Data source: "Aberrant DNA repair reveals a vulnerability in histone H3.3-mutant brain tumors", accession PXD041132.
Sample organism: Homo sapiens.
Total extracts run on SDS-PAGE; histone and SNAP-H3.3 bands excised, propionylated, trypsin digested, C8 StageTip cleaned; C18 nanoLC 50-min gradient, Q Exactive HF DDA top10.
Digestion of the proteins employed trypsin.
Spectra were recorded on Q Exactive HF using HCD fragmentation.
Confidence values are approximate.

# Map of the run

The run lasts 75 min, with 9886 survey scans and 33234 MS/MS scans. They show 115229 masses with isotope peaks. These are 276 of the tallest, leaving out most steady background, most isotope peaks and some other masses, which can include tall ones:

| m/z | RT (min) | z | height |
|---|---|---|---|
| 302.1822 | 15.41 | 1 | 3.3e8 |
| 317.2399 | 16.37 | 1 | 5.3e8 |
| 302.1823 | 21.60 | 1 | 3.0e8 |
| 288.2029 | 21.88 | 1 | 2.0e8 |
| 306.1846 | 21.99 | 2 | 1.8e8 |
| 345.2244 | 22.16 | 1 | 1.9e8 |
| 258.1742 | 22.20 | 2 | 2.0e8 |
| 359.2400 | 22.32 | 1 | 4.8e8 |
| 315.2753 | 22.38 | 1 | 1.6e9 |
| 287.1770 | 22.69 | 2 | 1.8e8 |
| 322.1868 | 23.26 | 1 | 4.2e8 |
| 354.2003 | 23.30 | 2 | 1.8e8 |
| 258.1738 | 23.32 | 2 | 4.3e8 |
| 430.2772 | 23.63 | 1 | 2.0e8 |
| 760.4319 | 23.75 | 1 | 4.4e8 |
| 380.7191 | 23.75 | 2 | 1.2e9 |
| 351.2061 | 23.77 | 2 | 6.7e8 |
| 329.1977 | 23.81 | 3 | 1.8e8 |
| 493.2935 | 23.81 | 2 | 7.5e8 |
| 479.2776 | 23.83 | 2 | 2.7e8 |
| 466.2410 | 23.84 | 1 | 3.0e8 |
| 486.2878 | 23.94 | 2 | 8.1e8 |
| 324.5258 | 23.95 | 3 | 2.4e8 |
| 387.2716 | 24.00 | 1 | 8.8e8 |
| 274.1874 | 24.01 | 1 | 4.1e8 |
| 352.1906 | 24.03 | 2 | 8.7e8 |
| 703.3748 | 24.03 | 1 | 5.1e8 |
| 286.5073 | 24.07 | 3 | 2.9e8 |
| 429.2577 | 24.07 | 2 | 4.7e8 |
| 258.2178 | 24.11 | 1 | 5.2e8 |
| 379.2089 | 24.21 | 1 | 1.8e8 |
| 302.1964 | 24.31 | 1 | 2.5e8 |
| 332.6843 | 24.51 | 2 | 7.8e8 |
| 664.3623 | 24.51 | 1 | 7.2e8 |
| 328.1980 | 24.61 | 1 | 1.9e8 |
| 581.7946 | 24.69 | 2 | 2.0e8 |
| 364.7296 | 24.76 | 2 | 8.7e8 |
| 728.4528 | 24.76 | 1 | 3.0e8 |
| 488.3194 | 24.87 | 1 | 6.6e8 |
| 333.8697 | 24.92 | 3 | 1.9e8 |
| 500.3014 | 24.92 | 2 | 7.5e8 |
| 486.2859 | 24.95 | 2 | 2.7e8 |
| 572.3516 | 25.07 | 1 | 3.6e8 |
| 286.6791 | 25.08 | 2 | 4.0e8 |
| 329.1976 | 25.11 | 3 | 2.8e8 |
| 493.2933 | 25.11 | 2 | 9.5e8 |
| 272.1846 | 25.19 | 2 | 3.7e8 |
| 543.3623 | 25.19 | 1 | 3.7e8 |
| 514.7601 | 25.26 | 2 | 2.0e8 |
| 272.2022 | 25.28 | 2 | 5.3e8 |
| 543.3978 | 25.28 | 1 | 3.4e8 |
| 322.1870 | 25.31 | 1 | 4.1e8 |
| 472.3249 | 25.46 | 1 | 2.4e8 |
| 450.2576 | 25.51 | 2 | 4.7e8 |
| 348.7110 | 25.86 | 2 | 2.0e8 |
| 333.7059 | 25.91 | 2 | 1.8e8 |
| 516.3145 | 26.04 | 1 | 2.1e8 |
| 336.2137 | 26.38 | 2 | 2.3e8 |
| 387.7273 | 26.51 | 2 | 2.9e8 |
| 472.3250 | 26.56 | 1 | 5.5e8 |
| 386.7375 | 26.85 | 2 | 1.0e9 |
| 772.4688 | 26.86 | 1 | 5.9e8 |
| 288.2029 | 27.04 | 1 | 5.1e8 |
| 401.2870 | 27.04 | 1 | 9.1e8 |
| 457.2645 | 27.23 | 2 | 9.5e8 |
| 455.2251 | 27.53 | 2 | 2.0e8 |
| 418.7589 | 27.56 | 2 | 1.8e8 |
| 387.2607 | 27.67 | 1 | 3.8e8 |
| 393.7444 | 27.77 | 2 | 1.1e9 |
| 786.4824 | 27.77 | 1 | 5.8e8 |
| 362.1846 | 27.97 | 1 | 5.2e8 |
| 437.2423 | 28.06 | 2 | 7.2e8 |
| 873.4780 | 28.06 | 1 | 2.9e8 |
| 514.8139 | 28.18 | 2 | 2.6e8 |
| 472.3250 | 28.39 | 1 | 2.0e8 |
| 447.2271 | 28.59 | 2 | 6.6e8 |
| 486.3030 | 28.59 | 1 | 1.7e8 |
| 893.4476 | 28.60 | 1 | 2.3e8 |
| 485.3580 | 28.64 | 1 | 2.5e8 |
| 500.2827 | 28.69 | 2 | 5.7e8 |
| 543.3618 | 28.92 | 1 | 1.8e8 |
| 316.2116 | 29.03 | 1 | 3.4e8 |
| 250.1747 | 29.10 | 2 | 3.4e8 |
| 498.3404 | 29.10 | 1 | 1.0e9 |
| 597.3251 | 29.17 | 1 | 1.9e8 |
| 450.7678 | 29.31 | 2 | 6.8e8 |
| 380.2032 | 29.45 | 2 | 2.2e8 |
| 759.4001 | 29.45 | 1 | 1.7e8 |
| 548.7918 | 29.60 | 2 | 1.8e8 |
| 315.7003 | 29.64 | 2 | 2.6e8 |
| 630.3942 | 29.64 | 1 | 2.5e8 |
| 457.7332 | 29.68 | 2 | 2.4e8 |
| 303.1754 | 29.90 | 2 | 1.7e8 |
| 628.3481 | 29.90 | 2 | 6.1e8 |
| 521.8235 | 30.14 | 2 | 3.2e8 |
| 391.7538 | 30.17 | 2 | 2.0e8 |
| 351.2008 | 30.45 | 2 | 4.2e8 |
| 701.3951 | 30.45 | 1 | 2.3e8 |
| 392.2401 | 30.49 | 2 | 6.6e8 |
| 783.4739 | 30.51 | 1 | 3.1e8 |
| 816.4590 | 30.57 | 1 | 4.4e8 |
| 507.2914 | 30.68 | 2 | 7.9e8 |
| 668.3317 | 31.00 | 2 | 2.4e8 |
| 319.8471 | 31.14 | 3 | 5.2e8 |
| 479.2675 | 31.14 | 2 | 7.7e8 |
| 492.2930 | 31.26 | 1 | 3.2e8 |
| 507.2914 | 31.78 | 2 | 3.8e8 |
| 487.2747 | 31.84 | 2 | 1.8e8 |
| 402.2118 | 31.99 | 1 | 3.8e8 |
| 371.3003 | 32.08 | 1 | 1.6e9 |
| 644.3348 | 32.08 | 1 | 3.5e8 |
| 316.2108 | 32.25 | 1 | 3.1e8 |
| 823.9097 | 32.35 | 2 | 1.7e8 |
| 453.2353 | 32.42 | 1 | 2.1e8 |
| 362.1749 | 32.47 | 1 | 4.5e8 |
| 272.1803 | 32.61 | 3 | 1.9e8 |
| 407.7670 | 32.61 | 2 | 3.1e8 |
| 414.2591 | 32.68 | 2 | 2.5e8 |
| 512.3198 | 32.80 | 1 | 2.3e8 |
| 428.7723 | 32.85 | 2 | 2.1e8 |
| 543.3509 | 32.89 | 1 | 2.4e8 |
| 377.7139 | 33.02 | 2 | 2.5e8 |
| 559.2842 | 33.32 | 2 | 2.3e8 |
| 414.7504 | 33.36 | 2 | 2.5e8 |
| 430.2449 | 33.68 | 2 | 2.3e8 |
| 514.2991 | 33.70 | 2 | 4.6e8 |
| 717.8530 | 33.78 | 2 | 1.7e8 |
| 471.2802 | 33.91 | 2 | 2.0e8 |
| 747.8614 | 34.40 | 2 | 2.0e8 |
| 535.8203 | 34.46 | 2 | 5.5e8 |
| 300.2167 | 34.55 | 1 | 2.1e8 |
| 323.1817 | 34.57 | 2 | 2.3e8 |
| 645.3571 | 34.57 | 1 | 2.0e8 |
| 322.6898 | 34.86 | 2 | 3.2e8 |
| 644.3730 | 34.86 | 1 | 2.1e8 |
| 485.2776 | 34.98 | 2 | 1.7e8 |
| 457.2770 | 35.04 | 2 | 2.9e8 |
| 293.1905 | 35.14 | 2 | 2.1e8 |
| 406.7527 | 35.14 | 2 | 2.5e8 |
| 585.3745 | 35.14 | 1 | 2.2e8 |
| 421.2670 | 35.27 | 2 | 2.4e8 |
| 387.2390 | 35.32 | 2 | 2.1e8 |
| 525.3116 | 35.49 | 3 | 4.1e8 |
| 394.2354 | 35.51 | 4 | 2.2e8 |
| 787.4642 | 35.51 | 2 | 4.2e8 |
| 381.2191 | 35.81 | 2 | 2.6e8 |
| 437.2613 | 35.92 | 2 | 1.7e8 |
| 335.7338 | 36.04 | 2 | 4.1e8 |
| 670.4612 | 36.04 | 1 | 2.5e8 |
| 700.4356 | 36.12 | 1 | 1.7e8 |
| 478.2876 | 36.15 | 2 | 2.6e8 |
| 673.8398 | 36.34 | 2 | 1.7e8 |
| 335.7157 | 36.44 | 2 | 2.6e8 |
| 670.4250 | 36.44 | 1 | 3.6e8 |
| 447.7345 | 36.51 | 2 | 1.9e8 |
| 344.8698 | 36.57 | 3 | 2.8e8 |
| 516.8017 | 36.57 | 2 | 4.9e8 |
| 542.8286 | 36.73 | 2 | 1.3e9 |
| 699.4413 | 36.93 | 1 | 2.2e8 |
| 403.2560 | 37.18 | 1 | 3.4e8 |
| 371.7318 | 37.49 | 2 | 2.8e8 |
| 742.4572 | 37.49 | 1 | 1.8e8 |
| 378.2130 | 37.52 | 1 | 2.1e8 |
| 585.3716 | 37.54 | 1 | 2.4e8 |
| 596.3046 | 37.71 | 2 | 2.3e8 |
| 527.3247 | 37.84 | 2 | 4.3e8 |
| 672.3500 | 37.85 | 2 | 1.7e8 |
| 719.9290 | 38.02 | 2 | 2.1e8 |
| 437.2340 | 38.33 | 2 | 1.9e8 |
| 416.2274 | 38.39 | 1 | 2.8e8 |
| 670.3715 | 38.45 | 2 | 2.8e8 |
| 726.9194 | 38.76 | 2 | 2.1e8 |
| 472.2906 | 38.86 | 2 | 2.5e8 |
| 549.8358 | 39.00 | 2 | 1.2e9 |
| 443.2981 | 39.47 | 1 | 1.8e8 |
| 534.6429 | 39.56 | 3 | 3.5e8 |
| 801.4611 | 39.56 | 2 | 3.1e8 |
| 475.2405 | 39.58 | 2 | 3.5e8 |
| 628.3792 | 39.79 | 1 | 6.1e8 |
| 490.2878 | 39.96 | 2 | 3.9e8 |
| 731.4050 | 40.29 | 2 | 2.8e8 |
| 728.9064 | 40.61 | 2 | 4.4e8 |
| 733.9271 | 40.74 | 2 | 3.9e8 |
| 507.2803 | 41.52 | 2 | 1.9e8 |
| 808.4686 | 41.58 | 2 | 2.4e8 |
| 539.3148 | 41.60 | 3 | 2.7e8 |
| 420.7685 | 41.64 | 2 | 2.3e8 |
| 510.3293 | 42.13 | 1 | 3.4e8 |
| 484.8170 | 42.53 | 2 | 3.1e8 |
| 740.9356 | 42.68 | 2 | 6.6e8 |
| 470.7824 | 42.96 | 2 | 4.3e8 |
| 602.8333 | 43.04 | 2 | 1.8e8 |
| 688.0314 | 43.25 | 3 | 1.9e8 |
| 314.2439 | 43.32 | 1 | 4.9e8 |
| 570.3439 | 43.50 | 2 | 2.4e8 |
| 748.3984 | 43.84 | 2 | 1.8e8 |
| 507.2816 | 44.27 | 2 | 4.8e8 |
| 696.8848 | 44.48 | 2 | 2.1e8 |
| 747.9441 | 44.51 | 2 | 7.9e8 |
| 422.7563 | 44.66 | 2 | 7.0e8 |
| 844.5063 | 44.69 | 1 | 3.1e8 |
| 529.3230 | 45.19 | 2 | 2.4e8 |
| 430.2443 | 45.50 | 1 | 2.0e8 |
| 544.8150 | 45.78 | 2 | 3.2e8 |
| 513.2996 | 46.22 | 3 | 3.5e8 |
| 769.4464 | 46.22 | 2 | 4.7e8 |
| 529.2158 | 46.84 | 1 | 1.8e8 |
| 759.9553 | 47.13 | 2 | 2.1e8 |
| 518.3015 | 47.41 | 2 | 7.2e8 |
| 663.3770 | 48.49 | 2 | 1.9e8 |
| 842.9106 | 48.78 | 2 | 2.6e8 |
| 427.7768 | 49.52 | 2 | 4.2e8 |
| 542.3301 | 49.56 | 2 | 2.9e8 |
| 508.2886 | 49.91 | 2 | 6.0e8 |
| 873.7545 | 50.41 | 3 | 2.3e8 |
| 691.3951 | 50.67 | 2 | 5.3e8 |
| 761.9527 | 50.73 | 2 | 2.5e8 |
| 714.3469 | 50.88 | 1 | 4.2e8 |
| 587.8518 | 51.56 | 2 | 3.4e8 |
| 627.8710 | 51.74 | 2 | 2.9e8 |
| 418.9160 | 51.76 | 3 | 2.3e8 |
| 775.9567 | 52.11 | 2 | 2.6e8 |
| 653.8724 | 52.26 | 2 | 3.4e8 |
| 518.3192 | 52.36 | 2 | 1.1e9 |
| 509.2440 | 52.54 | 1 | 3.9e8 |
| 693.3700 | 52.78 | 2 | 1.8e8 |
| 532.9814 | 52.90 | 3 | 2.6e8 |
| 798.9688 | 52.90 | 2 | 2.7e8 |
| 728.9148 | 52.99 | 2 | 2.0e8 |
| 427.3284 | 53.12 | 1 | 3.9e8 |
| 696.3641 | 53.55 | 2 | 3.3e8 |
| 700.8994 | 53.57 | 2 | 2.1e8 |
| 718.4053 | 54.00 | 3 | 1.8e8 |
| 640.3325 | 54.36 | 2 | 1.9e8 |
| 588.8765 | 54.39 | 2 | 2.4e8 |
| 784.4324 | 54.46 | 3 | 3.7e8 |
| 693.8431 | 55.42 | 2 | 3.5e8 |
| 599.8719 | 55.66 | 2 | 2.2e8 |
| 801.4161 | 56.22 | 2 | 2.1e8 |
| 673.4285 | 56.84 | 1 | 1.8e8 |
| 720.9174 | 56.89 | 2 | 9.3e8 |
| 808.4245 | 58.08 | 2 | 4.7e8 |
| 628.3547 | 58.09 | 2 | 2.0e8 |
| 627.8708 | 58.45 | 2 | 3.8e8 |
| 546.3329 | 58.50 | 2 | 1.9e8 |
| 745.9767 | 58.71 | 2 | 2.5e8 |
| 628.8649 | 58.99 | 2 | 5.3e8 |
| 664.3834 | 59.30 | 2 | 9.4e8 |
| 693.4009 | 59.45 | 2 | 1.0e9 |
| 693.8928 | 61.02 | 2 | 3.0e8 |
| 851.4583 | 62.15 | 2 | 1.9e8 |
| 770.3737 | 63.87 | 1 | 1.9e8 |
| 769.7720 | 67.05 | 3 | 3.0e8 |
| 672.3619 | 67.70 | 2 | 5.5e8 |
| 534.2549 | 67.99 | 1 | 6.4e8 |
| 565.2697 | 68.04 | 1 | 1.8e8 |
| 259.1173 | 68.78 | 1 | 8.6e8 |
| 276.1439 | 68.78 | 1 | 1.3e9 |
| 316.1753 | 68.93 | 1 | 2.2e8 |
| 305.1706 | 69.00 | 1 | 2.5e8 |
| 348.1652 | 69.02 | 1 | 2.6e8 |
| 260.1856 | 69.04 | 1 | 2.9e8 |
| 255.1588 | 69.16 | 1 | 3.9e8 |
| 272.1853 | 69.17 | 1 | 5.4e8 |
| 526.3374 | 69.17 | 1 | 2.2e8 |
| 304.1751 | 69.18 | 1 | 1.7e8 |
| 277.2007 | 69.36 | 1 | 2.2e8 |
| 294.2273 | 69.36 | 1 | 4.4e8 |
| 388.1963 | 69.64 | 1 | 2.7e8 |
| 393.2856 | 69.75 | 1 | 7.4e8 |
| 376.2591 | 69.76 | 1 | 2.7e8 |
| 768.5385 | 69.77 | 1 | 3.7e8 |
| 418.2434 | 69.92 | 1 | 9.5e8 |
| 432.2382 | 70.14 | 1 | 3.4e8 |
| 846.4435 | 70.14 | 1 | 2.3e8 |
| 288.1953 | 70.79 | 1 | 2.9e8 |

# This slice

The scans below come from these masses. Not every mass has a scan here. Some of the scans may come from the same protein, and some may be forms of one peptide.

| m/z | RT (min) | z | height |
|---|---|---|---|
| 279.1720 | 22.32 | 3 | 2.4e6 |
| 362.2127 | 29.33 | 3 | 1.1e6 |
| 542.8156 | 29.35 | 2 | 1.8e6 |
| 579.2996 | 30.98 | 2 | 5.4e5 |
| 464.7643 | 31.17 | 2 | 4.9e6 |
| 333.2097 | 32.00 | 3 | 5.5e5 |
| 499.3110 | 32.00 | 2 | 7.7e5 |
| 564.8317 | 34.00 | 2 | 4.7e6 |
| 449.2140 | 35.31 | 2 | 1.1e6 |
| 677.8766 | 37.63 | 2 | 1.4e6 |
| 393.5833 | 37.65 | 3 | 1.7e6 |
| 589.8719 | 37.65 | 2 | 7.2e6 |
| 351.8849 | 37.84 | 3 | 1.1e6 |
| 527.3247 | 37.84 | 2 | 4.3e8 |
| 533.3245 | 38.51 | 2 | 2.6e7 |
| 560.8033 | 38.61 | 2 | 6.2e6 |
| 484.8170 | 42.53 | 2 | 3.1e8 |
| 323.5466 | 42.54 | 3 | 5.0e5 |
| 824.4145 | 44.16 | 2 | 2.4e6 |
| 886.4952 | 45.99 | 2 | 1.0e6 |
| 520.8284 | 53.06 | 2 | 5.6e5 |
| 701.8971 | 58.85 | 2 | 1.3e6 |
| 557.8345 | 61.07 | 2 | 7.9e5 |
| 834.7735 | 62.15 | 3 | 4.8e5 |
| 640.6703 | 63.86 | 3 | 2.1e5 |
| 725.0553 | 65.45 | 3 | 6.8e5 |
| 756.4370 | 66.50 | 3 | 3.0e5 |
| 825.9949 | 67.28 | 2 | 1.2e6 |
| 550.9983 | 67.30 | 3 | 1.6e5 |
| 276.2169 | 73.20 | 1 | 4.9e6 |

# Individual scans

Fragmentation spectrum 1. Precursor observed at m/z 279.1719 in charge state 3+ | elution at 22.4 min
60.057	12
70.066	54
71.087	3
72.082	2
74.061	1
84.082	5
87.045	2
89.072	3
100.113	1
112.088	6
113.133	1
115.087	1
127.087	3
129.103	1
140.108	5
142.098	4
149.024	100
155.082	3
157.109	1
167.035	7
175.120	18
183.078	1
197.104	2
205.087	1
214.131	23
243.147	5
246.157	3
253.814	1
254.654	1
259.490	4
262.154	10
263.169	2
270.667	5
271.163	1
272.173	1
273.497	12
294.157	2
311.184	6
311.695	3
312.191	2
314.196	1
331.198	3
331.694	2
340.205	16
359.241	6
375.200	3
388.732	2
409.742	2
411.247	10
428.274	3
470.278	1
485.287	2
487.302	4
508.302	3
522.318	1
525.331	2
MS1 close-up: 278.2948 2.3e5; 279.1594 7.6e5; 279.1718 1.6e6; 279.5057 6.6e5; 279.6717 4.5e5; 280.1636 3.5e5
Marked peaks: 70.066: Imm-P, 112.088: Imm-R-NH3, 127.087: internal GP-CO, 155.082: internal GP, 157.109: y(1)-H2O, 175.120: y(1), 197.104: b(2)-NH3, 214.131: b(2), 254.654: y(4)-NH3++, 263.169: y(4)++, 273.497: p-NH3+++, 294.157: b(3)-NH3, 311.184: b(3), 311.695: y(5)++, 314.196: y(2)-NH3, 331.198: b(6)++, 331.694: y(6)-NH3++, 340.205: y(6)++, 411.247: y(3)-NH3, 428.274: y(3), 508.302: y(4)-NH3, 525.331: y(4)
Putative IDs: {"RGPPPRR": 0.80}

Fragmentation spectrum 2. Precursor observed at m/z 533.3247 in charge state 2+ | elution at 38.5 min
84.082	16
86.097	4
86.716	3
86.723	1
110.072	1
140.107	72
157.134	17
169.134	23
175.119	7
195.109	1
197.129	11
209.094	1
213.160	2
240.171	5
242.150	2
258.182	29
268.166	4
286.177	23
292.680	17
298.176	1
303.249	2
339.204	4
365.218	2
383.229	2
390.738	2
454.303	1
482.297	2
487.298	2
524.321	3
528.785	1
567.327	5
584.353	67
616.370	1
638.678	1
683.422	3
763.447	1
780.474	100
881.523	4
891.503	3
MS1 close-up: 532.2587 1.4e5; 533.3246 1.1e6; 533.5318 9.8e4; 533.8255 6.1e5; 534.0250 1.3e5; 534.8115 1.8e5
Marked peaks: 157.134: a(1), 169.134: internal PV-CO, 175.119: y(1), 197.129: internal PV, 242.150: internal GK[Propionyl], 258.182: a(2), 268.166: b(2)-H2O, 286.177: b(2), 292.680: y(5)++, 298.176: internal TPV, 339.204: internal PGK[Propionyl], 365.218: b(3)-H2O, 383.229: b(3), 390.738: y(7)++, 454.303: a(4), 482.297: b(4), 487.298: y(4), 524.321: p-H2O++, 567.327: y(5)-NH3, 584.353: y(5), 683.422: y(6), 763.447: y(7)-NH3, 780.474: y(7), 881.523: y(8)
Putative IDs: {"K[Propionyl]TPVPGK[Propionyl]AR": 0.85}
From: Ras-related protein Rap-1b (RAP1B, P61224) (or a close relative)

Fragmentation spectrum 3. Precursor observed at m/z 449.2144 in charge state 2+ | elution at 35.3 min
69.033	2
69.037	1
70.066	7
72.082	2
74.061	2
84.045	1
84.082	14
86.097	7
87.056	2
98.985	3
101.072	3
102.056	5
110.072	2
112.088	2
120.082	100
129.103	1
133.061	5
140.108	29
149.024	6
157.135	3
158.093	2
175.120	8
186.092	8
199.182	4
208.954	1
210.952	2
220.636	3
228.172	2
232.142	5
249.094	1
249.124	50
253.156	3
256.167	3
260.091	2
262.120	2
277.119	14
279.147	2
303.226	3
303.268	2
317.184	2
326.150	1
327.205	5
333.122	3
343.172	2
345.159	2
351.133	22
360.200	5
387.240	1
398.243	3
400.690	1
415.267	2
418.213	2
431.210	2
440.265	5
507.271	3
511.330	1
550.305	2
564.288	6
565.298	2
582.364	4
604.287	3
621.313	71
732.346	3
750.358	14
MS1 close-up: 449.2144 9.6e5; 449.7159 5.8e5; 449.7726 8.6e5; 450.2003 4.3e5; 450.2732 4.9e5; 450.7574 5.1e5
Marked peaks: 84.045: Imm-E-H2O, 101.072: Imm-Q, 102.056: Imm-E, 112.088: Imm-R-NH3, 120.082: Imm-F, 158.093: y(1)-NH3, 175.120: y(1), 232.142: y(2), 249.124: a(2), 262.120: internal GGF, 277.119: b(2), 343.172: y(3)-NH3, 360.200: y(3), 507.271: y(4), 564.288: y(5), 604.287: y(6)-NH3, 621.313: y(6), 732.346: y(7)-H2O, 750.358: y(7)
Putative IDs: {"FEGGFQGR": 0.99}
From: Protein farnesyltransferase subunit beta (FNTB, P49356)

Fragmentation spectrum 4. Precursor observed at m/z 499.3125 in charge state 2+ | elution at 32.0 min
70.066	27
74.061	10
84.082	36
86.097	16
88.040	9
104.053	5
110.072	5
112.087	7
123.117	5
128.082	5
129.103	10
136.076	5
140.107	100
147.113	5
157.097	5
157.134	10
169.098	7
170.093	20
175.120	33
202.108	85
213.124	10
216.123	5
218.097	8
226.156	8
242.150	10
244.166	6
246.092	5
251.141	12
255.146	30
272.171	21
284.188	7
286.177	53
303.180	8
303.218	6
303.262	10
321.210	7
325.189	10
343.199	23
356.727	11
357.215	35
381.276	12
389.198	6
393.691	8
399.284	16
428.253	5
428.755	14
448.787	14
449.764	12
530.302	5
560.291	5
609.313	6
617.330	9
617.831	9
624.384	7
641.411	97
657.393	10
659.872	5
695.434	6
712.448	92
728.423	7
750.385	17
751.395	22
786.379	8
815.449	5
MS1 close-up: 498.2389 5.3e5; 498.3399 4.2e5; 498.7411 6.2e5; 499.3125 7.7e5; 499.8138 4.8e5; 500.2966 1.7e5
Marked peaks: 70.066: Imm-P, 74.061: a(1), 84.082: Imm-K-NH3, 86.097: Imm-L/I, 112.087: Imm-R-NH3, 175.120: y(1), 286.177: b(2), 303.180: y(2), 321.210: y(5)++, 356.727: y(6)++, 357.215: b(3), 448.787: y(7)++, 624.384: y(5)-NH3, 641.411: y(5), 712.448: y(6)
Putative IDs: {"TK[Propionyl]APKIQR": 0.90}
From: Small ribosomal subunit protein eS6 (RPS6, P62753)

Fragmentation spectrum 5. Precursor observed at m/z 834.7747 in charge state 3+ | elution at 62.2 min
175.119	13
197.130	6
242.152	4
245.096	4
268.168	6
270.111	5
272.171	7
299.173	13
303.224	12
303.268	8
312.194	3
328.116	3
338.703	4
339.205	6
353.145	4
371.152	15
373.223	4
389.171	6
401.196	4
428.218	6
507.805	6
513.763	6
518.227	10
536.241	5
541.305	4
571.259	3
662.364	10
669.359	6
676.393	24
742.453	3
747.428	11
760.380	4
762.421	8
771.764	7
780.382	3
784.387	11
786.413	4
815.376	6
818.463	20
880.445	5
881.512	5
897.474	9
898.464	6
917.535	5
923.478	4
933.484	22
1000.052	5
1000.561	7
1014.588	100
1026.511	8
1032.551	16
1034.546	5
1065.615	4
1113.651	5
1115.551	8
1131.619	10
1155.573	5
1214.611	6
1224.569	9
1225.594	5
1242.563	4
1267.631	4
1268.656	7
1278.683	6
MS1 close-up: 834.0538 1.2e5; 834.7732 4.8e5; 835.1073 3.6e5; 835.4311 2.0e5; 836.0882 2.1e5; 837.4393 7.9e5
Marked peaks: 175.119: y(1), 197.130: internal VP, 242.152: internal IQ, 268.168: internal PVA, 272.171: y(2), 299.173: b(2), 338.703: y(6)++, 339.205: internal PVAA, 428.218: b(3), 507.805: y(10)++, 513.763: b(8)++, 541.305: b(4), 669.359: b(5), 676.393: y(6), 747.428: y(7), 784.387: b(6), 818.463: y(8), 880.445: b(7)-NH3, 897.474: b(7), 917.535: y(9), 1014.588: y(10), 1026.511: b(8), 1113.651: y(11), 1155.573: b(9), 1224.569: b(10)-H2O, 1242.563: b(10)
Putative IDs: {"NK[Propionyl]EIQDLEESFVPVAAPLGHPR": 0.65}
From: Neugrin (NGRN, Q9NPE2), if the peptide is right

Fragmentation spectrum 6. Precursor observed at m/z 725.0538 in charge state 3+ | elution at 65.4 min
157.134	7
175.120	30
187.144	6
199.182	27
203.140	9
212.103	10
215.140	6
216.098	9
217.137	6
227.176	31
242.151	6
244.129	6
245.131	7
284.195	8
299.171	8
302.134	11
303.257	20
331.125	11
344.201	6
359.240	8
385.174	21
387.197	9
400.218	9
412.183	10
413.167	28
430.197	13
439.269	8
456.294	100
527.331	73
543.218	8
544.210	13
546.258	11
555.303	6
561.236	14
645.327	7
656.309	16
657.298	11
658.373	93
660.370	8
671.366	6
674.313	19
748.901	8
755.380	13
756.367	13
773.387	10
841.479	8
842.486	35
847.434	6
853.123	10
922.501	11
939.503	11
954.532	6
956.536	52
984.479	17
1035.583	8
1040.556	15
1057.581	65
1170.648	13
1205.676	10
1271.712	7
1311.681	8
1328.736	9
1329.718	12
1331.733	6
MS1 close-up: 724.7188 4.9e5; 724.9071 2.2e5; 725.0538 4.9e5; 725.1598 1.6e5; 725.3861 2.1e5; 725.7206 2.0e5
Marked peaks: 175.120: y(1), 187.144: internal TL-CO, 215.140: internal TL, 216.098: b(2), 217.137: internal MI-CO, 245.131: internal MI, 284.195: internal IVA, 299.171: internal NK[Propionyl], 302.134: internal SDV, 331.125: b(3), 344.201: internal VMI, 359.240: y(3), 400.218: internal TNK[Propionyl], 412.183: b(4)-H2O, 413.167: b(4)-NH3, 430.197: b(4), 439.269: y(4)-NH3, 456.294: y(4), 527.331: y(5), 543.218: b(5)-H2O, 544.210: b(5)-NH3, 561.236: b(5), 656.309: b(6)-H2O, 657.298: b(6)-NH3, 658.373: y(6), 674.313: b(6), 748.901: b(14)-H2O++, 755.380: b(7)-H2O, 756.367: b(7)-NH3, 773.387: b(7), 842.486: y(7), 939.503: y(8)-NH3, 956.536: y(8), 984.479: b(10)-H2O, 1040.556: y(9)-NH3, 1057.581: y(9), 1271.712: y(11), 1328.736: y(12)
Putative IDs: {"QSDVMIVAGTLTNK[Propionyl]MAPALR with an M+1 precursor": 0.90}
From: NADH dehydrogenase [ubiquinone] iron-sulfur protein 7, mitochondrial (NDUFS7, O75251)

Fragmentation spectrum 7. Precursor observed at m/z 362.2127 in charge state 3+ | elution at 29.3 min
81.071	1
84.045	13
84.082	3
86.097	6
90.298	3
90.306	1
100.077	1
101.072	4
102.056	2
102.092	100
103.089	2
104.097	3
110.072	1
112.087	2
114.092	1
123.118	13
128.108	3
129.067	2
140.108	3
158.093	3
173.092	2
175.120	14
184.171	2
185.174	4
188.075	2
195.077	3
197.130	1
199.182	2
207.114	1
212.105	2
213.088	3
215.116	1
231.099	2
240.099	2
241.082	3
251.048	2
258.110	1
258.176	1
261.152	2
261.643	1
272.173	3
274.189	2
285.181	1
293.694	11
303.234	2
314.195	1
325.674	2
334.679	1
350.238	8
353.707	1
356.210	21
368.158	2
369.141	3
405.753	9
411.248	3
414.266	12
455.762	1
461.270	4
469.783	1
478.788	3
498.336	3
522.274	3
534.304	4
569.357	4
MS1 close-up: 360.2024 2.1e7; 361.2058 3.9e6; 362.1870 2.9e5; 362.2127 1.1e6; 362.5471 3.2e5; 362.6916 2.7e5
Marked peaks: 84.045: Imm-E-H2O, 86.097: Imm-L/I, 101.072: a(1), 102.056: Imm-E, 112.087: Imm-R-NH3, 158.093: y(1)-NH3, 175.120: y(1), 240.099: b(2)-H2O, 241.082: b(2)-NH3, 258.110: b(2), 258.176: y(3)++, 285.181: y(4)-NH3++, 293.694: y(4)++, 314.195: y(2)-NH3, 350.238: y(5)++, 356.210: p-H2O+++, 368.158: b(3)-H2O, 369.141: b(3)-NH3, 405.753: y(6)-NH3++, 414.266: y(6)++, 455.762: b(7)++, 469.783: y(7)-H2O++, 478.788: y(7)++, 569.357: y(4)-NH3
Putative IDs: {"QEQIAK[Propionyl]RR": 0.90}
From: Small ribosomal subunit protein eS6 (RPS6, P62753)

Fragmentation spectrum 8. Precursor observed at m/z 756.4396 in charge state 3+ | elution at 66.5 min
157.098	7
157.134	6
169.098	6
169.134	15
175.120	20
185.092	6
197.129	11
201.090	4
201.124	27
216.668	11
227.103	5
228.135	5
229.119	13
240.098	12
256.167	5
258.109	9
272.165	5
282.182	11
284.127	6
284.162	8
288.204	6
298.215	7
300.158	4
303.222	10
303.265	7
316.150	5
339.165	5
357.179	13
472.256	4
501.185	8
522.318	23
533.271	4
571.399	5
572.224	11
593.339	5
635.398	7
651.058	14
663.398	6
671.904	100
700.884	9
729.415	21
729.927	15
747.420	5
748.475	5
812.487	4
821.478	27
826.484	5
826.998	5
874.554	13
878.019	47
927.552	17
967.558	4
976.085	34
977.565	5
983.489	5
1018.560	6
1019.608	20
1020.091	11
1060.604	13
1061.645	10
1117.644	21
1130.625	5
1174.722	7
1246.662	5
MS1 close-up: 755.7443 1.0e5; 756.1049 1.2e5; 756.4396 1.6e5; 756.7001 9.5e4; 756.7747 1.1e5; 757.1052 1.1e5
Marked peaks: 157.098: internal SP-CO, 169.098: internal PA, 169.134: internal PV-CO, 175.120: y(1), 185.092: internal SP, 197.129: internal PV, 201.124: a(2), 229.119: b(2), 256.167: internal AAI, 284.127: internal DPA, 284.162: internal SPV, 298.215: internal LK[Propionyl], 300.158: internal K[Propionyl]D, 316.150: b(3), 651.058: y(18)+++, 663.398: y(13)-NH3++, 671.904: y(13)++, 729.415: y(14)++, 821.478: y(15)++, 878.019: y(16)++, 927.552: y(17)++, 967.558: y(18)-NH3++, 976.085: y(18)++, 1019.608: y(19)++, 1174.722: y(11)
Putative IDs: {"DISPVLK[Propionyl]DPASFRAAIGLLAR with an M+1 precursor": 0.40}
From: Adenine phosphoribosyltransferase (APRT, P07741), if the peptide is right

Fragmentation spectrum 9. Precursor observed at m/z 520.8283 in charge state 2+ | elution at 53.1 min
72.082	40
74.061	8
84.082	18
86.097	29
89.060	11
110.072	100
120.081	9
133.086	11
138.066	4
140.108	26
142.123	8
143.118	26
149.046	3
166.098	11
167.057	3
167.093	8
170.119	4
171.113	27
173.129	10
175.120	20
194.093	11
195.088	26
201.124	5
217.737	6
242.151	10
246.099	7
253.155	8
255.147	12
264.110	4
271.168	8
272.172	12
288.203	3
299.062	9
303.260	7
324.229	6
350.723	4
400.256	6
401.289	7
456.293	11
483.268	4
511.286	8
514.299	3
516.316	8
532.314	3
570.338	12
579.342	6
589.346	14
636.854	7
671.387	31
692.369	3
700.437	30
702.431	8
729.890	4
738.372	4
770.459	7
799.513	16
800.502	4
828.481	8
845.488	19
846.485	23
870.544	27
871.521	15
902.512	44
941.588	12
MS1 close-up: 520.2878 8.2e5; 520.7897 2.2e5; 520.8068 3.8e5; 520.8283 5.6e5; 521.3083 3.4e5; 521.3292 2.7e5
Marked peaks: 72.082: Imm-V, 86.097: Imm-L/I, 143.118: a(2), 171.113: b(2), 175.120: y(1), 242.151: b(3), 288.203: y(2), 350.723: y(5)++, 400.256: y(6)++, 401.289: y(3), 516.316: y(4), 700.437: y(5), 799.513: y(6), 870.544: y(7), 941.588: y(8)
Putative IDs: {"VAAVK[Propionyl]DLIR": 0.90}
From: Rho GTPase-activating protein 12 (ARHGAP12, Q8IWW6)

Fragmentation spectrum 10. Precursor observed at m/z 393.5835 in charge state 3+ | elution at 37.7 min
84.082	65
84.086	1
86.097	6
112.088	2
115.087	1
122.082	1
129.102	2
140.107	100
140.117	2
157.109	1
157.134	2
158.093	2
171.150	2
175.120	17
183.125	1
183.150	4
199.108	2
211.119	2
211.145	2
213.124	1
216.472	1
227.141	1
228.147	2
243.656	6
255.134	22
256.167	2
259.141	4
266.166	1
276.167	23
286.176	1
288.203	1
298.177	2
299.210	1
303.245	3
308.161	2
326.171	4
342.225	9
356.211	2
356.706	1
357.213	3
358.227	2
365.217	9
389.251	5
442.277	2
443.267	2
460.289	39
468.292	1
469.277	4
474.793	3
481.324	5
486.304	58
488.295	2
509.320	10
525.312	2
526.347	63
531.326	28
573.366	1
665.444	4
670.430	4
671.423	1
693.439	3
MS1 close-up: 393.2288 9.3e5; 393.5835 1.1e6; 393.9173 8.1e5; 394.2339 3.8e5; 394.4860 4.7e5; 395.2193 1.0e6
Marked peaks: 86.097: Imm-L/I, 112.088: Imm-R-NH3, 157.109: y(1)-H2O, 158.093: y(1)-NH3, 175.120: y(1), 211.119: b(2)-NH3, 228.147: b(2), 243.656: y(4)++, 259.141: y(2)-NH3, 276.167: y(2), 389.251: y(3), 468.292: y(4)-H2O, 469.277: y(4)-NH3, 481.324: a(4), 486.304: y(4), 509.320: b(4), 665.444: a(5), 670.430: y(5), 693.439: b(5)
Putative IDs: {"RAPK[Propionyl]K[Propionyl]PLTR": 0.90}
From: Lamina-associated polypeptide 2, isoforms beta/gamma (TMPO, P42167)

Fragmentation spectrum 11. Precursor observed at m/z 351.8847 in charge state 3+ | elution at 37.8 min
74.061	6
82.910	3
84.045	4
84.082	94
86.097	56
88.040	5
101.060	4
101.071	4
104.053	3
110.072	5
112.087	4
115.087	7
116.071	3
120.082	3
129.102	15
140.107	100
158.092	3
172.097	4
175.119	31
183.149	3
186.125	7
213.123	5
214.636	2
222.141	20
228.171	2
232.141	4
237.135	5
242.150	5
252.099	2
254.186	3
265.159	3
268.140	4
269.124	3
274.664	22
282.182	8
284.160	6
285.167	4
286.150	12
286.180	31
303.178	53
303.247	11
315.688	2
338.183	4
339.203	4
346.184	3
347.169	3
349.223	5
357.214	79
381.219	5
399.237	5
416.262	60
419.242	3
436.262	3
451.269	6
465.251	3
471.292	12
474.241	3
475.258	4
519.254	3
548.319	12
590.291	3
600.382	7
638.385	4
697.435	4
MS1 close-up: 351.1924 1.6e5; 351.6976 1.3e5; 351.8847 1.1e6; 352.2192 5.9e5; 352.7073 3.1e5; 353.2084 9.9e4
Against scan 4, this peptide measures about 56.02 Da heavier. The peaks in common include that scan's b(2), b(3), y(1) and y(2). Moved by the same mass, divided by the ion's charge: that scan's y(5) to 697.435, y(5)++ to 349.223.
Marked peaks: 74.061: a(1), 84.045: Imm-Q-NH3, 86.097: Imm-L/I, 101.071: Imm-Q, 112.087: Imm-R-NH3, 158.092: y(1)-NH3, 175.119: y(1), 242.150: internal IQ, 254.186: internal PK[Propionyl]-CO, 282.182: internal PK[Propionyl], 285.167: y(2)-H2O, 286.150: y(2)-NH3, 286.180: b(2), 303.178: y(2), 339.203: b(3)-H2O, 349.223: y(5)++, 357.214: b(3), 399.237: y(3)-NH3, 416.262: y(3), 436.262: b(4)-H2O, 600.382: y(4), 638.385: b(5), 697.435: y(5)
Putative IDs: {"TK[Propionyl]APK[Propionyl]IQR": 0.85}
From: Small ribosomal subunit protein eS6 (RPS6, P62753)

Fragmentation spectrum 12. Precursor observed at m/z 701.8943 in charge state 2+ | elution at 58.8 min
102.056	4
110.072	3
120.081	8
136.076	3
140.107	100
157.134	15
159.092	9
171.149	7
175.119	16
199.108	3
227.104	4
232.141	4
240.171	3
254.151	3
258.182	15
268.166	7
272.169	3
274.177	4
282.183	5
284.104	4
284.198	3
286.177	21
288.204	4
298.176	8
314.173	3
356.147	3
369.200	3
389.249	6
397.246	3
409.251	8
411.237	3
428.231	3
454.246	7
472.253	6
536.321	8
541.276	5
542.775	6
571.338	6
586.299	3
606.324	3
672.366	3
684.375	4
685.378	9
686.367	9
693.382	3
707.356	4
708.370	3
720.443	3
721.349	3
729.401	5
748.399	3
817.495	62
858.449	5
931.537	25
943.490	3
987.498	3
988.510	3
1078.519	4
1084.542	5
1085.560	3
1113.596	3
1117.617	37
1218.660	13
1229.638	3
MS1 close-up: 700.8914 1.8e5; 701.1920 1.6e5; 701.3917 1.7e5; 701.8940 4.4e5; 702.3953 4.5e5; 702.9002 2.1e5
Marked peaks: 120.081: Imm-F, 157.134: a(1), 159.092: Imm-W, 175.119: y(1), 258.182: a(2), 268.166: b(2)-H2O, 282.183: internal PK[Propionyl], 286.177: b(2), 288.204: y(2), 389.249: y(3), 409.251: y(6)++, 454.246: b(3)-H2O, 472.253: b(3), 536.321: y(4), 586.299: b(4), 606.324: b(9)-NH3++, 693.382: p-NH3++, 720.443: y(5), 817.495: y(6), 931.537: y(7), 1117.617: y(8), 1218.660: y(9)
Putative IDs: {"K[Propionyl]TWNPK[Propionyl]FTLR": 0.90}
From: Striatin-4 (STRN4, Q9NRL3) (or a close relative)

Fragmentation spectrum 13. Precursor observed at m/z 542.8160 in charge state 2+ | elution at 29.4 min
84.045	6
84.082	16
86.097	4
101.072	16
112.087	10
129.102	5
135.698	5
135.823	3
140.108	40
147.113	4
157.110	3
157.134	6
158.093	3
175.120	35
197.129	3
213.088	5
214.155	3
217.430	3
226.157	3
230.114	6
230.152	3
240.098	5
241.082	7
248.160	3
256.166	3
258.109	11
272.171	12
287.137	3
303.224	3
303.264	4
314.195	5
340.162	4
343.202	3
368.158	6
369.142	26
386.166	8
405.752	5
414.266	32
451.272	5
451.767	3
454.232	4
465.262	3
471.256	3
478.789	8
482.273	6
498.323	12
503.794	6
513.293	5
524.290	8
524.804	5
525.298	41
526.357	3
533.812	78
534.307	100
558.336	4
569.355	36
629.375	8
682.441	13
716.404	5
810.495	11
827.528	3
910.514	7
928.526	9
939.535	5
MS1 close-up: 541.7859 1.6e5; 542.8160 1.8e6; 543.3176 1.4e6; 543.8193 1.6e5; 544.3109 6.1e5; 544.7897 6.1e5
Same neutral mass as scan 7, at another charge and at about the same time. Recurring here: scan 7's b(2), y(1), y(6)++ and y(7)++.
Marked peaks: 84.045: Imm-E-H2O, 86.097: Imm-L/I, 101.072: a(1), 112.087: Imm-R-NH3, 157.110: y(1)-H2O, 158.093: y(1)-NH3, 175.120: y(1), 230.114: a(2), 240.098: b(2)-H2O, 241.082: b(2)-NH3, 256.166: internal AK[Propionyl], 258.109: b(2), 314.195: y(2)-NH3, 368.158: b(3)-H2O, 369.142: b(3)-NH3, 386.166: b(3), 405.752: y(6)-NH3++, 414.266: y(6)++, 478.789: y(7)++, 498.323: y(3)-NH3, 533.812: p-H2O++, 534.307: p-NH3++, 569.355: y(4)-NH3, 682.441: y(5)-NH3, 810.495: y(6)-NH3, 827.528: y(6), 910.514: b(7), 939.535: y(7)-NH3
Putative IDs: {"QEQIAK[Propionyl]RR": 0.90}
From: Small ribosomal subunit protein eS6 (RPS6, P62753)

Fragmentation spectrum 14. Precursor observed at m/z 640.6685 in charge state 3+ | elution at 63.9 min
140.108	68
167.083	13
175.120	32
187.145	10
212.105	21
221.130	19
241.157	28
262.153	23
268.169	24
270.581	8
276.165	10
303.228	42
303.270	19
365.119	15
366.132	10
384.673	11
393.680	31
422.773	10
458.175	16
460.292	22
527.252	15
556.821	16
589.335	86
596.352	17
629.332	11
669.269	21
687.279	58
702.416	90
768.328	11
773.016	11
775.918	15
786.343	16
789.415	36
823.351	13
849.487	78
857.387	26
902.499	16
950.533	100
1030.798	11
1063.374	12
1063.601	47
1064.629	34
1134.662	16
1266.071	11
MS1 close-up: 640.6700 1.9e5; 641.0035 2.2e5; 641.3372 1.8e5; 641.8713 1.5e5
Marked peaks: 175.120: y(1), 212.105: internal PN, 276.165: y(2), 458.175: b(4)-H2O, 460.292: y(3), 589.335: y(4), 669.269: b(6)-H2O, 687.279: b(6), 702.416: y(5), 768.328: b(7)-H2O, 786.343: b(7), 849.487: y(6), 857.387: b(8), 950.533: y(7), 1063.601: y(8), 1134.662: y(9)
Putative IDs: {"QMTDPNVALTFLEK[Propionyl]TR": 0.90}
From: 26S proteasome non-ATPase regulatory subunit 13 (PSMD13, Q9UNM6)

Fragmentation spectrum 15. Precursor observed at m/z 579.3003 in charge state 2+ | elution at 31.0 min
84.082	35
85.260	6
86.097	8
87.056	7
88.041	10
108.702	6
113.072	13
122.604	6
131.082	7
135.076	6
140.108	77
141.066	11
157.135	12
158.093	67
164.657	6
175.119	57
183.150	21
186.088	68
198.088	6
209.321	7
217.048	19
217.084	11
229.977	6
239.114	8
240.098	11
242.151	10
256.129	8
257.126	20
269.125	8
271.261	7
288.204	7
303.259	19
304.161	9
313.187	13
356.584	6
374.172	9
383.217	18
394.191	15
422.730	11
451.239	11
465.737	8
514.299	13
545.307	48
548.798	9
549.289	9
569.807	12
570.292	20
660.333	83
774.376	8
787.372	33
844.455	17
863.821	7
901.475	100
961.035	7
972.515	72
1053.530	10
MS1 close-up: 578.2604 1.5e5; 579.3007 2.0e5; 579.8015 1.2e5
Marked peaks: 87.056: a(1), 88.041: Imm-D, 158.093: a(2), 175.119: y(1), 186.088: b(2), 239.114: b(3)-H2O, 240.098: b(3)-NH3, 242.151: internal GK[Propionyl], 257.126: b(3), 304.161: y(2), 313.187: internal AGK[Propionyl], 422.730: y(6)++, 451.239: y(7)++, 545.307: y(4), 570.292: p-H2O++, 660.333: y(5), 844.455: y(6), 901.475: y(7), 972.515: y(8)
Putative IDs: {"NAAGK[Propionyl]DGK[Propionyl]ER": 0.90}
From: Striatin-4 (STRN4, Q9NRL3)

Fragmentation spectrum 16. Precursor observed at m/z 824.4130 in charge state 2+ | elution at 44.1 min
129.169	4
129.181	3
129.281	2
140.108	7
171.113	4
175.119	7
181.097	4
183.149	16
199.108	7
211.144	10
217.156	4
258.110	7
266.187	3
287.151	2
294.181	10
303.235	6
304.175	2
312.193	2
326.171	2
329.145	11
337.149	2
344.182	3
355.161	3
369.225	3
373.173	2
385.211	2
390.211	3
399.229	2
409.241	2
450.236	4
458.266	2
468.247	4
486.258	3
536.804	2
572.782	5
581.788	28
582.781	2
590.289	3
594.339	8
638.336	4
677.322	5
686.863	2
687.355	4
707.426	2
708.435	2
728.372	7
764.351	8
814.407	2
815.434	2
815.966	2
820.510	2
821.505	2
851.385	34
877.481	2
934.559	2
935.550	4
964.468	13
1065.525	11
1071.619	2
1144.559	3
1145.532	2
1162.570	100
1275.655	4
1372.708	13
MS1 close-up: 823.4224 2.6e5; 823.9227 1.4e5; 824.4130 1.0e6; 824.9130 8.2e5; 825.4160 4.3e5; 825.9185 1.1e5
Marked peaks: 171.113: internal TP-CO, 175.119: y(1), 181.097: internal TP-H2O, 183.149: internal PL-CO, 199.108: internal TP, 211.144: internal PL, 258.110: b(3)-H2O, 294.181: internal TPL-H2O, 312.193: internal TPL, 355.161: b(4)-H2O, 373.173: b(4), 390.211: y(3), 468.247: b(5)-H2O, 486.258: b(5), 572.782: y(11)-H2O++, 581.788: y(11)++, 590.289: y(5), 638.336: y(12)++, 677.322: y(6), 686.863: y(13)++, 728.372: y(14)-H2O++, 764.351: y(7), 851.385: y(8), 964.468: y(9), 1065.525: y(10), 1144.559: y(11)-H2O, 1162.570: y(11), 1275.655: y(12), 1372.708: y(13)
Putative IDs: {"SSTPLPTISSSAENTR": 0.99}
From: Lamina-associated polypeptide 2, isoforms beta/gamma (TMPO, P42167)

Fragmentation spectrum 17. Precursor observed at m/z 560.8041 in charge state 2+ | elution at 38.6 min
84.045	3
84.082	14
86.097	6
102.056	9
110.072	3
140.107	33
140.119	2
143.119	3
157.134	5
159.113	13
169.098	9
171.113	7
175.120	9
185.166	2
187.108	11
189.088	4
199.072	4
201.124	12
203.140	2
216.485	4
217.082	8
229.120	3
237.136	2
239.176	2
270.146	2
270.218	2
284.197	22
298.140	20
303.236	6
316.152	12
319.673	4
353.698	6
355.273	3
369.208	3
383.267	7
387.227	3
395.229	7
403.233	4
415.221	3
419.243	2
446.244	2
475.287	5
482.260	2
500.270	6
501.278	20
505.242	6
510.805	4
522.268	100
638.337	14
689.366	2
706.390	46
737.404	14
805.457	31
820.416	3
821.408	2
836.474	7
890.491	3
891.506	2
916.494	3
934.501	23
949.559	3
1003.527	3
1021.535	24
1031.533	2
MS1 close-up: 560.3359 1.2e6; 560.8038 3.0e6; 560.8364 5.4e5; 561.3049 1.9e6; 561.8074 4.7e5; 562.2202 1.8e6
Marked peaks: 84.045: Imm-E-H2O, 102.056: Imm-E, 159.113: a(2), 169.098: b(2)-H2O, 175.120: y(1), 187.108: b(2), 189.088: internal SE-CO, 199.072: internal SE-H2O, 201.124: internal EV-CO, 217.082: internal SE, 229.120: internal EV, 284.197: internal VK[Propionyl], 298.140: b(3)-H2O, 316.152: b(3), 353.698: y(5)++, 387.227: a(4), 403.233: y(6)++, 415.221: b(4), 500.270: internal SEVK[Propionyl], 505.242: y(4)-NH3, 522.268: y(4), 689.366: y(5)-NH3, 706.390: y(5), 805.457: y(6), 916.494: y(7)-H2O, 934.501: y(7), 1003.527: y(8)-H2O, 1021.535: y(8)
Putative IDs: {"VSEVK[Propionyl]PSYR": 0.90}
From: Transcriptional regulator protein Pur-beta (PURB, Q96QR8)

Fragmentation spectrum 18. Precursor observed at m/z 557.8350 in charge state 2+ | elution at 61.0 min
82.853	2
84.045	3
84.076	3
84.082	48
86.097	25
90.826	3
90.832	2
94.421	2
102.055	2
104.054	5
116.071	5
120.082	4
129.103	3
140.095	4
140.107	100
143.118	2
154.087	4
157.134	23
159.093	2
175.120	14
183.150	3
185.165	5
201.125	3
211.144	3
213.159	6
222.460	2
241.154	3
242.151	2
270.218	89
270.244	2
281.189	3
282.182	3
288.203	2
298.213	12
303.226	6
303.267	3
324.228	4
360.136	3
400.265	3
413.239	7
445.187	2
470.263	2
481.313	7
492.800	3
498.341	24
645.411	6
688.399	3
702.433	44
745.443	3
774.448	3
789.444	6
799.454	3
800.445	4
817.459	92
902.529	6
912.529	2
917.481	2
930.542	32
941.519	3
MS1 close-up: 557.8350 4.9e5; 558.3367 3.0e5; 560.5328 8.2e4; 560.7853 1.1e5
Marked peaks: 86.097: Imm-L/I, 120.082: Imm-F, 157.134: a(1), 175.120: y(1), 183.150: internal PL-CO, 211.144: internal PL, 270.218: a(2), 281.189: b(2)-NH3, 288.203: y(2), 298.213: b(2), 324.228: internal PLL, 413.239: b(3), 470.263: b(4), 481.313: y(4)-NH3, 498.341: y(4), 645.411: y(5), 702.433: y(6), 799.454: y(7)-H2O, 817.459: y(7), 912.529: y(8)-H2O, 930.542: y(8)
Putative IDs: {"K[Propionyl]LDGFPLLR": 0.90}
From: U2 small nuclear ribonucleoprotein A' (SNRPA1, P09661)

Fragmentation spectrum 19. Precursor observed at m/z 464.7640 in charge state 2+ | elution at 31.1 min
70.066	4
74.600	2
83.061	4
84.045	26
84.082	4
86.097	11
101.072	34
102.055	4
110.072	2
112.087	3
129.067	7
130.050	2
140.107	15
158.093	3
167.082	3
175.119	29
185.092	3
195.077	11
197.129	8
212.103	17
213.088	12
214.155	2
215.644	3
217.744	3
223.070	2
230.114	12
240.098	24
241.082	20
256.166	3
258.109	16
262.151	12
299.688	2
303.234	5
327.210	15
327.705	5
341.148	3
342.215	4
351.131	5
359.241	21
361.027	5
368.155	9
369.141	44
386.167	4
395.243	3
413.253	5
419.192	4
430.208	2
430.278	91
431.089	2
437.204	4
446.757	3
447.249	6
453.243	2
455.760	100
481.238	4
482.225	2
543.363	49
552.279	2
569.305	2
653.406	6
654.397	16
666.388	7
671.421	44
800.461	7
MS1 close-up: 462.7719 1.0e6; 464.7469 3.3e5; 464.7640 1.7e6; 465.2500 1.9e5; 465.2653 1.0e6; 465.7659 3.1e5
Against scan 13, this peptide measures about 156.10 Da lighter. Shared peaks include that scan's b(2), b(3) and y(1). Moved by the same mass: scan 13's y(6) to 671.421 (y(5) here).
Marked peaks: 84.045: Imm-E-H2O, 86.097: Imm-L/I, 101.072: a(1), 102.055: Imm-E, 112.087: Imm-R-NH3, 158.093: y(1)-NH3, 175.119: y(1), 230.114: a(2), 240.098: b(2)-H2O, 241.082: b(2)-NH3, 256.166: internal AK[Propionyl], 258.109: b(2), 342.215: y(2)-NH3, 359.241: y(2), 368.155: b(3)-H2O, 369.141: b(3)-NH3, 386.167: b(3), 413.253: y(3)-NH3, 430.278: y(3), 455.760: p-H2O++, 481.238: b(4)-H2O, 482.225: b(4)-NH3, 543.363: y(4), 552.279: b(5)-H2O, 654.397: y(5)-NH3, 671.421: y(5), 800.461: y(6)
Putative IDs: {"QEQIAK[Propionyl]R": 0.90}
From: Small ribosomal subunit protein eS6 (RPS6, P62753)

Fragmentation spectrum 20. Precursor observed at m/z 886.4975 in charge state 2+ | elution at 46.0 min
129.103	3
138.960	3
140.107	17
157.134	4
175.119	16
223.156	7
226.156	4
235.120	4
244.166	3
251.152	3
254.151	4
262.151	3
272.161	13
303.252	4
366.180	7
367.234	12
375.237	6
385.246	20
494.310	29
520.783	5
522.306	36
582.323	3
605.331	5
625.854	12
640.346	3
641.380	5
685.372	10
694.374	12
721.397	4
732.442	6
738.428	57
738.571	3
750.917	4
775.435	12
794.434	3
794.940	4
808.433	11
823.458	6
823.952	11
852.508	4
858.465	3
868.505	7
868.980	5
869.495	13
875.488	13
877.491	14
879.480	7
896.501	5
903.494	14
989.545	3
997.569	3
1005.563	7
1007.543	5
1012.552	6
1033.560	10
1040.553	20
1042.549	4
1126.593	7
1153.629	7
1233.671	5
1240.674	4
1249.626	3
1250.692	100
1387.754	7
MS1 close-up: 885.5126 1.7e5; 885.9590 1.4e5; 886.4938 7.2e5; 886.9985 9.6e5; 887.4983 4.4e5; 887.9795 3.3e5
Marked peaks: 157.134: a(1), 175.119: y(1), 223.156: internal LH-CO, 235.120: internal HP, 244.166: a(2), 251.152: internal LH, 254.151: b(2)-H2O, 262.151: y(2), 272.161: b(2), 367.234: b(3)-H2O, 375.237: y(3), 385.246: b(3), 494.310: a(4), 520.783: y(9)++, 522.306: b(4), 605.331: y(5), 625.854: y(11)++, 685.372: y(12)-H2O++, 694.374: y(12)++, 732.442: b(6), 750.917: y(13)++, 775.435: y(7), 794.434: y(14)++, 794.940: y(14)++ isotope, 869.495: b(7), 877.491: p-H2O++, 903.494: y(8), 997.569: b(8), 1040.553: y(9), 1153.629: y(10), 1233.671: y(11)-NH3, 1250.692: y(11), 1387.754: y(12)
Putative IDs: {"K[Propionyl]SLHPIHQGITELSR": 0.85}
From: Kinetochore-associated protein DSN1 homolog (DSN1, Q9H410)

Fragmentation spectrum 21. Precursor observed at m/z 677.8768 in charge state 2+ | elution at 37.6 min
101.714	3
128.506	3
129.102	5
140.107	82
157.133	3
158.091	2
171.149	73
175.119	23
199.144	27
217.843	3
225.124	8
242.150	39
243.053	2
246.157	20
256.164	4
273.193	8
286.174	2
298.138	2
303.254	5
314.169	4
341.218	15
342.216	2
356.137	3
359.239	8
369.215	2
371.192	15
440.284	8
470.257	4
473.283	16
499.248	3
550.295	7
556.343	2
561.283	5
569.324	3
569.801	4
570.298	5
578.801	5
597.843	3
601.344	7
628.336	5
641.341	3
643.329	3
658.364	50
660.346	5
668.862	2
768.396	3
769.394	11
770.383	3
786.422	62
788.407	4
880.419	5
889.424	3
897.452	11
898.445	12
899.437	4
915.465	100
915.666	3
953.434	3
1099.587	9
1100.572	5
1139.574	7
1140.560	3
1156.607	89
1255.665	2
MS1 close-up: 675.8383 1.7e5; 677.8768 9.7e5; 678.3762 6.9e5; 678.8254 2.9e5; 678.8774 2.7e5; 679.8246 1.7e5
Marked peaks: 158.091: y(1)-NH3, 171.149: a(2), 175.119: y(1), 199.144: b(2), 242.150: internal GK[Propionyl], 246.157: y(2), 256.164: b(3), 286.174: internal K[Propionyl]E-CO, 314.169: internal K[Propionyl]E, 341.218: internal VGK[Propionyl], 342.216: y(3)-NH3, 359.239: y(3), 371.192: internal GK[Propionyl]E, 440.284: b(4), 473.283: y(4), 499.248: internal GK[Propionyl]EQ, 550.295: y(9)++, 569.324: b(5), 569.801: y(10)-H2O++, 570.298: y(10)-NH3++, 578.801: y(10)++, 601.344: y(5), 628.336: y(11)++, 641.341: y(6)-NH3, 658.364: y(6), 668.862: p-H2O++, 769.394: y(7)-NH3, 786.422: y(7), 897.452: y(8)-H2O, 898.445: y(8)-NH3, 915.465: y(8), 1099.587: y(9), 1139.574: y(10)-NH3, 1156.607: y(10), 1255.665: y(11)
Putative IDs: {"VVGK[Propionyl]EQGQNLAR": 0.90}
From: Ras-related protein Rap-1b (RAP1B, P61224) (or a close relative)

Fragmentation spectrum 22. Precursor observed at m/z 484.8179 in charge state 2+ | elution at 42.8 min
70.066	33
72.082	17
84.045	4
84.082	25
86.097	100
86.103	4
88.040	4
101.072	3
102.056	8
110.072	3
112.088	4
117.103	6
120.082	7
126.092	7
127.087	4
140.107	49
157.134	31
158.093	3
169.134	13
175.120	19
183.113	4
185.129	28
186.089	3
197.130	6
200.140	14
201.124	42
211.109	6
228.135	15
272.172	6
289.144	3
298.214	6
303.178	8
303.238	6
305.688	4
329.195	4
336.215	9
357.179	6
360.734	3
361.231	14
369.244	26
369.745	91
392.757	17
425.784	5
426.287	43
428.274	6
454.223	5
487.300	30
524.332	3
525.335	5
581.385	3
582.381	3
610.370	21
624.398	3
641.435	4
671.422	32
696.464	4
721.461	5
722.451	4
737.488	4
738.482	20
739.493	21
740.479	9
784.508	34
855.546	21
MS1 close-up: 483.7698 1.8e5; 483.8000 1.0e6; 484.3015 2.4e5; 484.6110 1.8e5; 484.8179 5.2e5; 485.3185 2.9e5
Marked peaks: 84.045: Imm-Q-NH3, 86.097: Imm-L/I, 101.072: Imm-Q, 112.088: Imm-R-NH3, 157.134: a(2), 158.093: y(1)-NH3, 175.120: y(1), 185.129: b(2), 298.214: b(3), 303.178: y(2), 336.215: y(4)++, 392.757: y(5)++, 428.274: y(6)++, 487.300: y(3), 671.422: y(4), 784.508: y(5), 855.546: y(6)
Putative IDs: {"IALK[Propionyl]K[Propionyl]QR": 0.90}
From: Small ribosomal subunit protein eS6 (RPS6, P62753)

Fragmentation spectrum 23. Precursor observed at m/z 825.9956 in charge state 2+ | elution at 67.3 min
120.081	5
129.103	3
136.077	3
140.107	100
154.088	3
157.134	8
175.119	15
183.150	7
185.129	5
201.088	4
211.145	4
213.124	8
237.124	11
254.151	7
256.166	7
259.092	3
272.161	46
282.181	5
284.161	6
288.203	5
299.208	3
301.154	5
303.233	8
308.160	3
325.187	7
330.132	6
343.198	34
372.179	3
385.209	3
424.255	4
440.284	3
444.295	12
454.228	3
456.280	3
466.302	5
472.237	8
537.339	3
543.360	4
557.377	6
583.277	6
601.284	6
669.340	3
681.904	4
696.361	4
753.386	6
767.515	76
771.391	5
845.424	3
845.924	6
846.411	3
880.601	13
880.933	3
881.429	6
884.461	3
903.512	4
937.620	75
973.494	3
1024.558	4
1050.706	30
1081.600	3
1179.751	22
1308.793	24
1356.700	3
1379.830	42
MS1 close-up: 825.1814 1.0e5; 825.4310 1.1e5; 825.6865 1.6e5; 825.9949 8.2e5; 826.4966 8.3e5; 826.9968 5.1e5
Marked peaks: 175.119: y(1), 183.150: internal LP-CO, 201.088: internal AE, 211.145: internal LP, 254.151: b(2)-H2O, 256.166: internal K[Propionyl]A, 259.092: internal EE, 272.161: b(2), 288.203: y(2), 325.187: b(3)-H2O, 330.132: internal AEE, 343.198: b(3), 372.179: internal EEL, 385.209: internal K[Propionyl]AE, 444.295: y(4), 454.228: b(4)-H2O, 472.237: b(4), 557.377: y(5), 583.277: b(5)-H2O, 601.284: b(5), 681.904: y(13)-NH3++, 696.361: b(6)-H2O, 753.386: b(7)-H2O, 767.515: y(7), 771.391: b(7), 880.601: y(8), 937.620: y(9), 1050.706: y(10), 1179.751: y(11), 1308.793: y(12), 1379.830: y(13)
Putative IDs: {"SK[Propionyl]AEELGLPILGVLR": 0.90}
From: 3-ketoacyl-CoA thiolase, peroxisomal (ACAA1, P09110)

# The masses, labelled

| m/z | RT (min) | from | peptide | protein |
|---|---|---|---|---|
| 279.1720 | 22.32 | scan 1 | RGPPPRR (uncertain) | - |
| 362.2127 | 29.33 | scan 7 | QEQIAK[Propionyl]RR | RPS6 |
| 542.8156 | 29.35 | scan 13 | QEQIAK[Propionyl]RR | RPS6 |
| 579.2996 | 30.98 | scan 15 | NAAGK[Propionyl]DGK[Propionyl]ER | STRN4 |
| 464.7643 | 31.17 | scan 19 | QEQIAK[Propionyl]R | RPS6 |
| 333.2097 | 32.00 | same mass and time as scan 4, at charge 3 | TK[Propionyl]APKIQR | RPS6 |
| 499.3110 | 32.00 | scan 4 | TK[Propionyl]APKIQR | RPS6 |
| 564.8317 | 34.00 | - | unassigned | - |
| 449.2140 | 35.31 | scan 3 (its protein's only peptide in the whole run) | FEGGFQGR | FNTB (rests on one peptide) |
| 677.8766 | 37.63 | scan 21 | VVGK[Propionyl]EQGQNLAR | RAP1B (or a close relative) |
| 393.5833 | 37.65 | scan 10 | RAPK[Propionyl]K[Propionyl]PLTR | TMPO |
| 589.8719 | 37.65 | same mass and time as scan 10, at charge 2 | RAPK[Propionyl]K[Propionyl]PLTR | TMPO |
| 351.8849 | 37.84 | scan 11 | TK[Propionyl]APK[Propionyl]IQR | RPS6 |
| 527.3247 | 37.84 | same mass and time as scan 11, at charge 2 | TK[Propionyl]APK[Propionyl]IQR | RPS6 |
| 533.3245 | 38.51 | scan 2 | K[Propionyl]TPVPGK[Propionyl]AR | RAP1B (or a close relative) |
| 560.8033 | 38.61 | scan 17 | VSEVK[Propionyl]PSYR | PURB |
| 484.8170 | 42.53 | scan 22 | IALK[Propionyl]K[Propionyl]QR | RPS6 |
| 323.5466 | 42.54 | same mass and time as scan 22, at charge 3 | IALK[Propionyl]K[Propionyl]QR | RPS6 |
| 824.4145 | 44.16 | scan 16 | SSTPLPTISSSAENTR | TMPO |
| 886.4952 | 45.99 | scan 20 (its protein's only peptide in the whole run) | K[Propionyl]SLHPIHQGITELSR | DSN1 (rests on one peptide) |
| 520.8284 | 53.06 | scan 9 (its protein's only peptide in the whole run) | VAAVK[Propionyl]DLIR | ARHGAP12 (rests on one peptide) |
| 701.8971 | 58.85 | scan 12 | K[Propionyl]TWNPK[Propionyl]FTLR | STRN4 (or a close relative) |
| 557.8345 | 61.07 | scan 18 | K[Propionyl]LDGFPLLR | SNRPA1 |
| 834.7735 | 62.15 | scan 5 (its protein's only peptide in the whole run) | NK[Propionyl]EIQDLEESFVPVAAPLGHPR (uncertain) | NGRN, if the peptide is right (rests on one peptide) |
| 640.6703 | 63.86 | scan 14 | QMTDPNVALTFLEK[Propionyl]TR | PSMD13 |
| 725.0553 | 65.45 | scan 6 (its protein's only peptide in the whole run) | QSDVMIVAGTLTNK[Propionyl]MAPALR with an M+1 precursor | NDUFS7 (rests on one peptide) |
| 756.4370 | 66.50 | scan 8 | DISPVLK[Propionyl]DPASFRAAIGLLAR with an M+1 precursor (only a guess) | APRT, if the peptide is right |
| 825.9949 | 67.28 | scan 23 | SK[Propionyl]AEELGLPILGVLR | ACAA1 |
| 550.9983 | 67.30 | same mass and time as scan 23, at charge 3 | SK[Propionyl]AEELGLPILGVLR | ACAA1 |
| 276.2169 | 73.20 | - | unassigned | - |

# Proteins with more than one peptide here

- Scans 2 and 21: 2 peptides of Ras-related protein Rap-1b (RAP1B, P61224). These scans cover residues 125-136 and 168-176 of its 184 residues. Each could also come from a close relative.
- Scans 4, 7, 11, 13, 19 and 22: 4 peptides of Small ribosomal subunit protein eS6 (RPS6, P62753). These scans cover residues 171-178, 192-198 and 225-232 of its 249 residues.
- Scans 10 and 16: 2 peptides of Lamina-associated polypeptide 2, isoforms beta/gamma (TMPO, P42167). These scans cover residues 158-173 and 320-328 of its 454 residues.
- Scans 12 and 15: 2 peptides of Striatin-4 (STRN4, Q9NRL3). These scans cover residues 247-256 and 426-435 of its 753 residues. 1 of the peptides could also come from a close relative.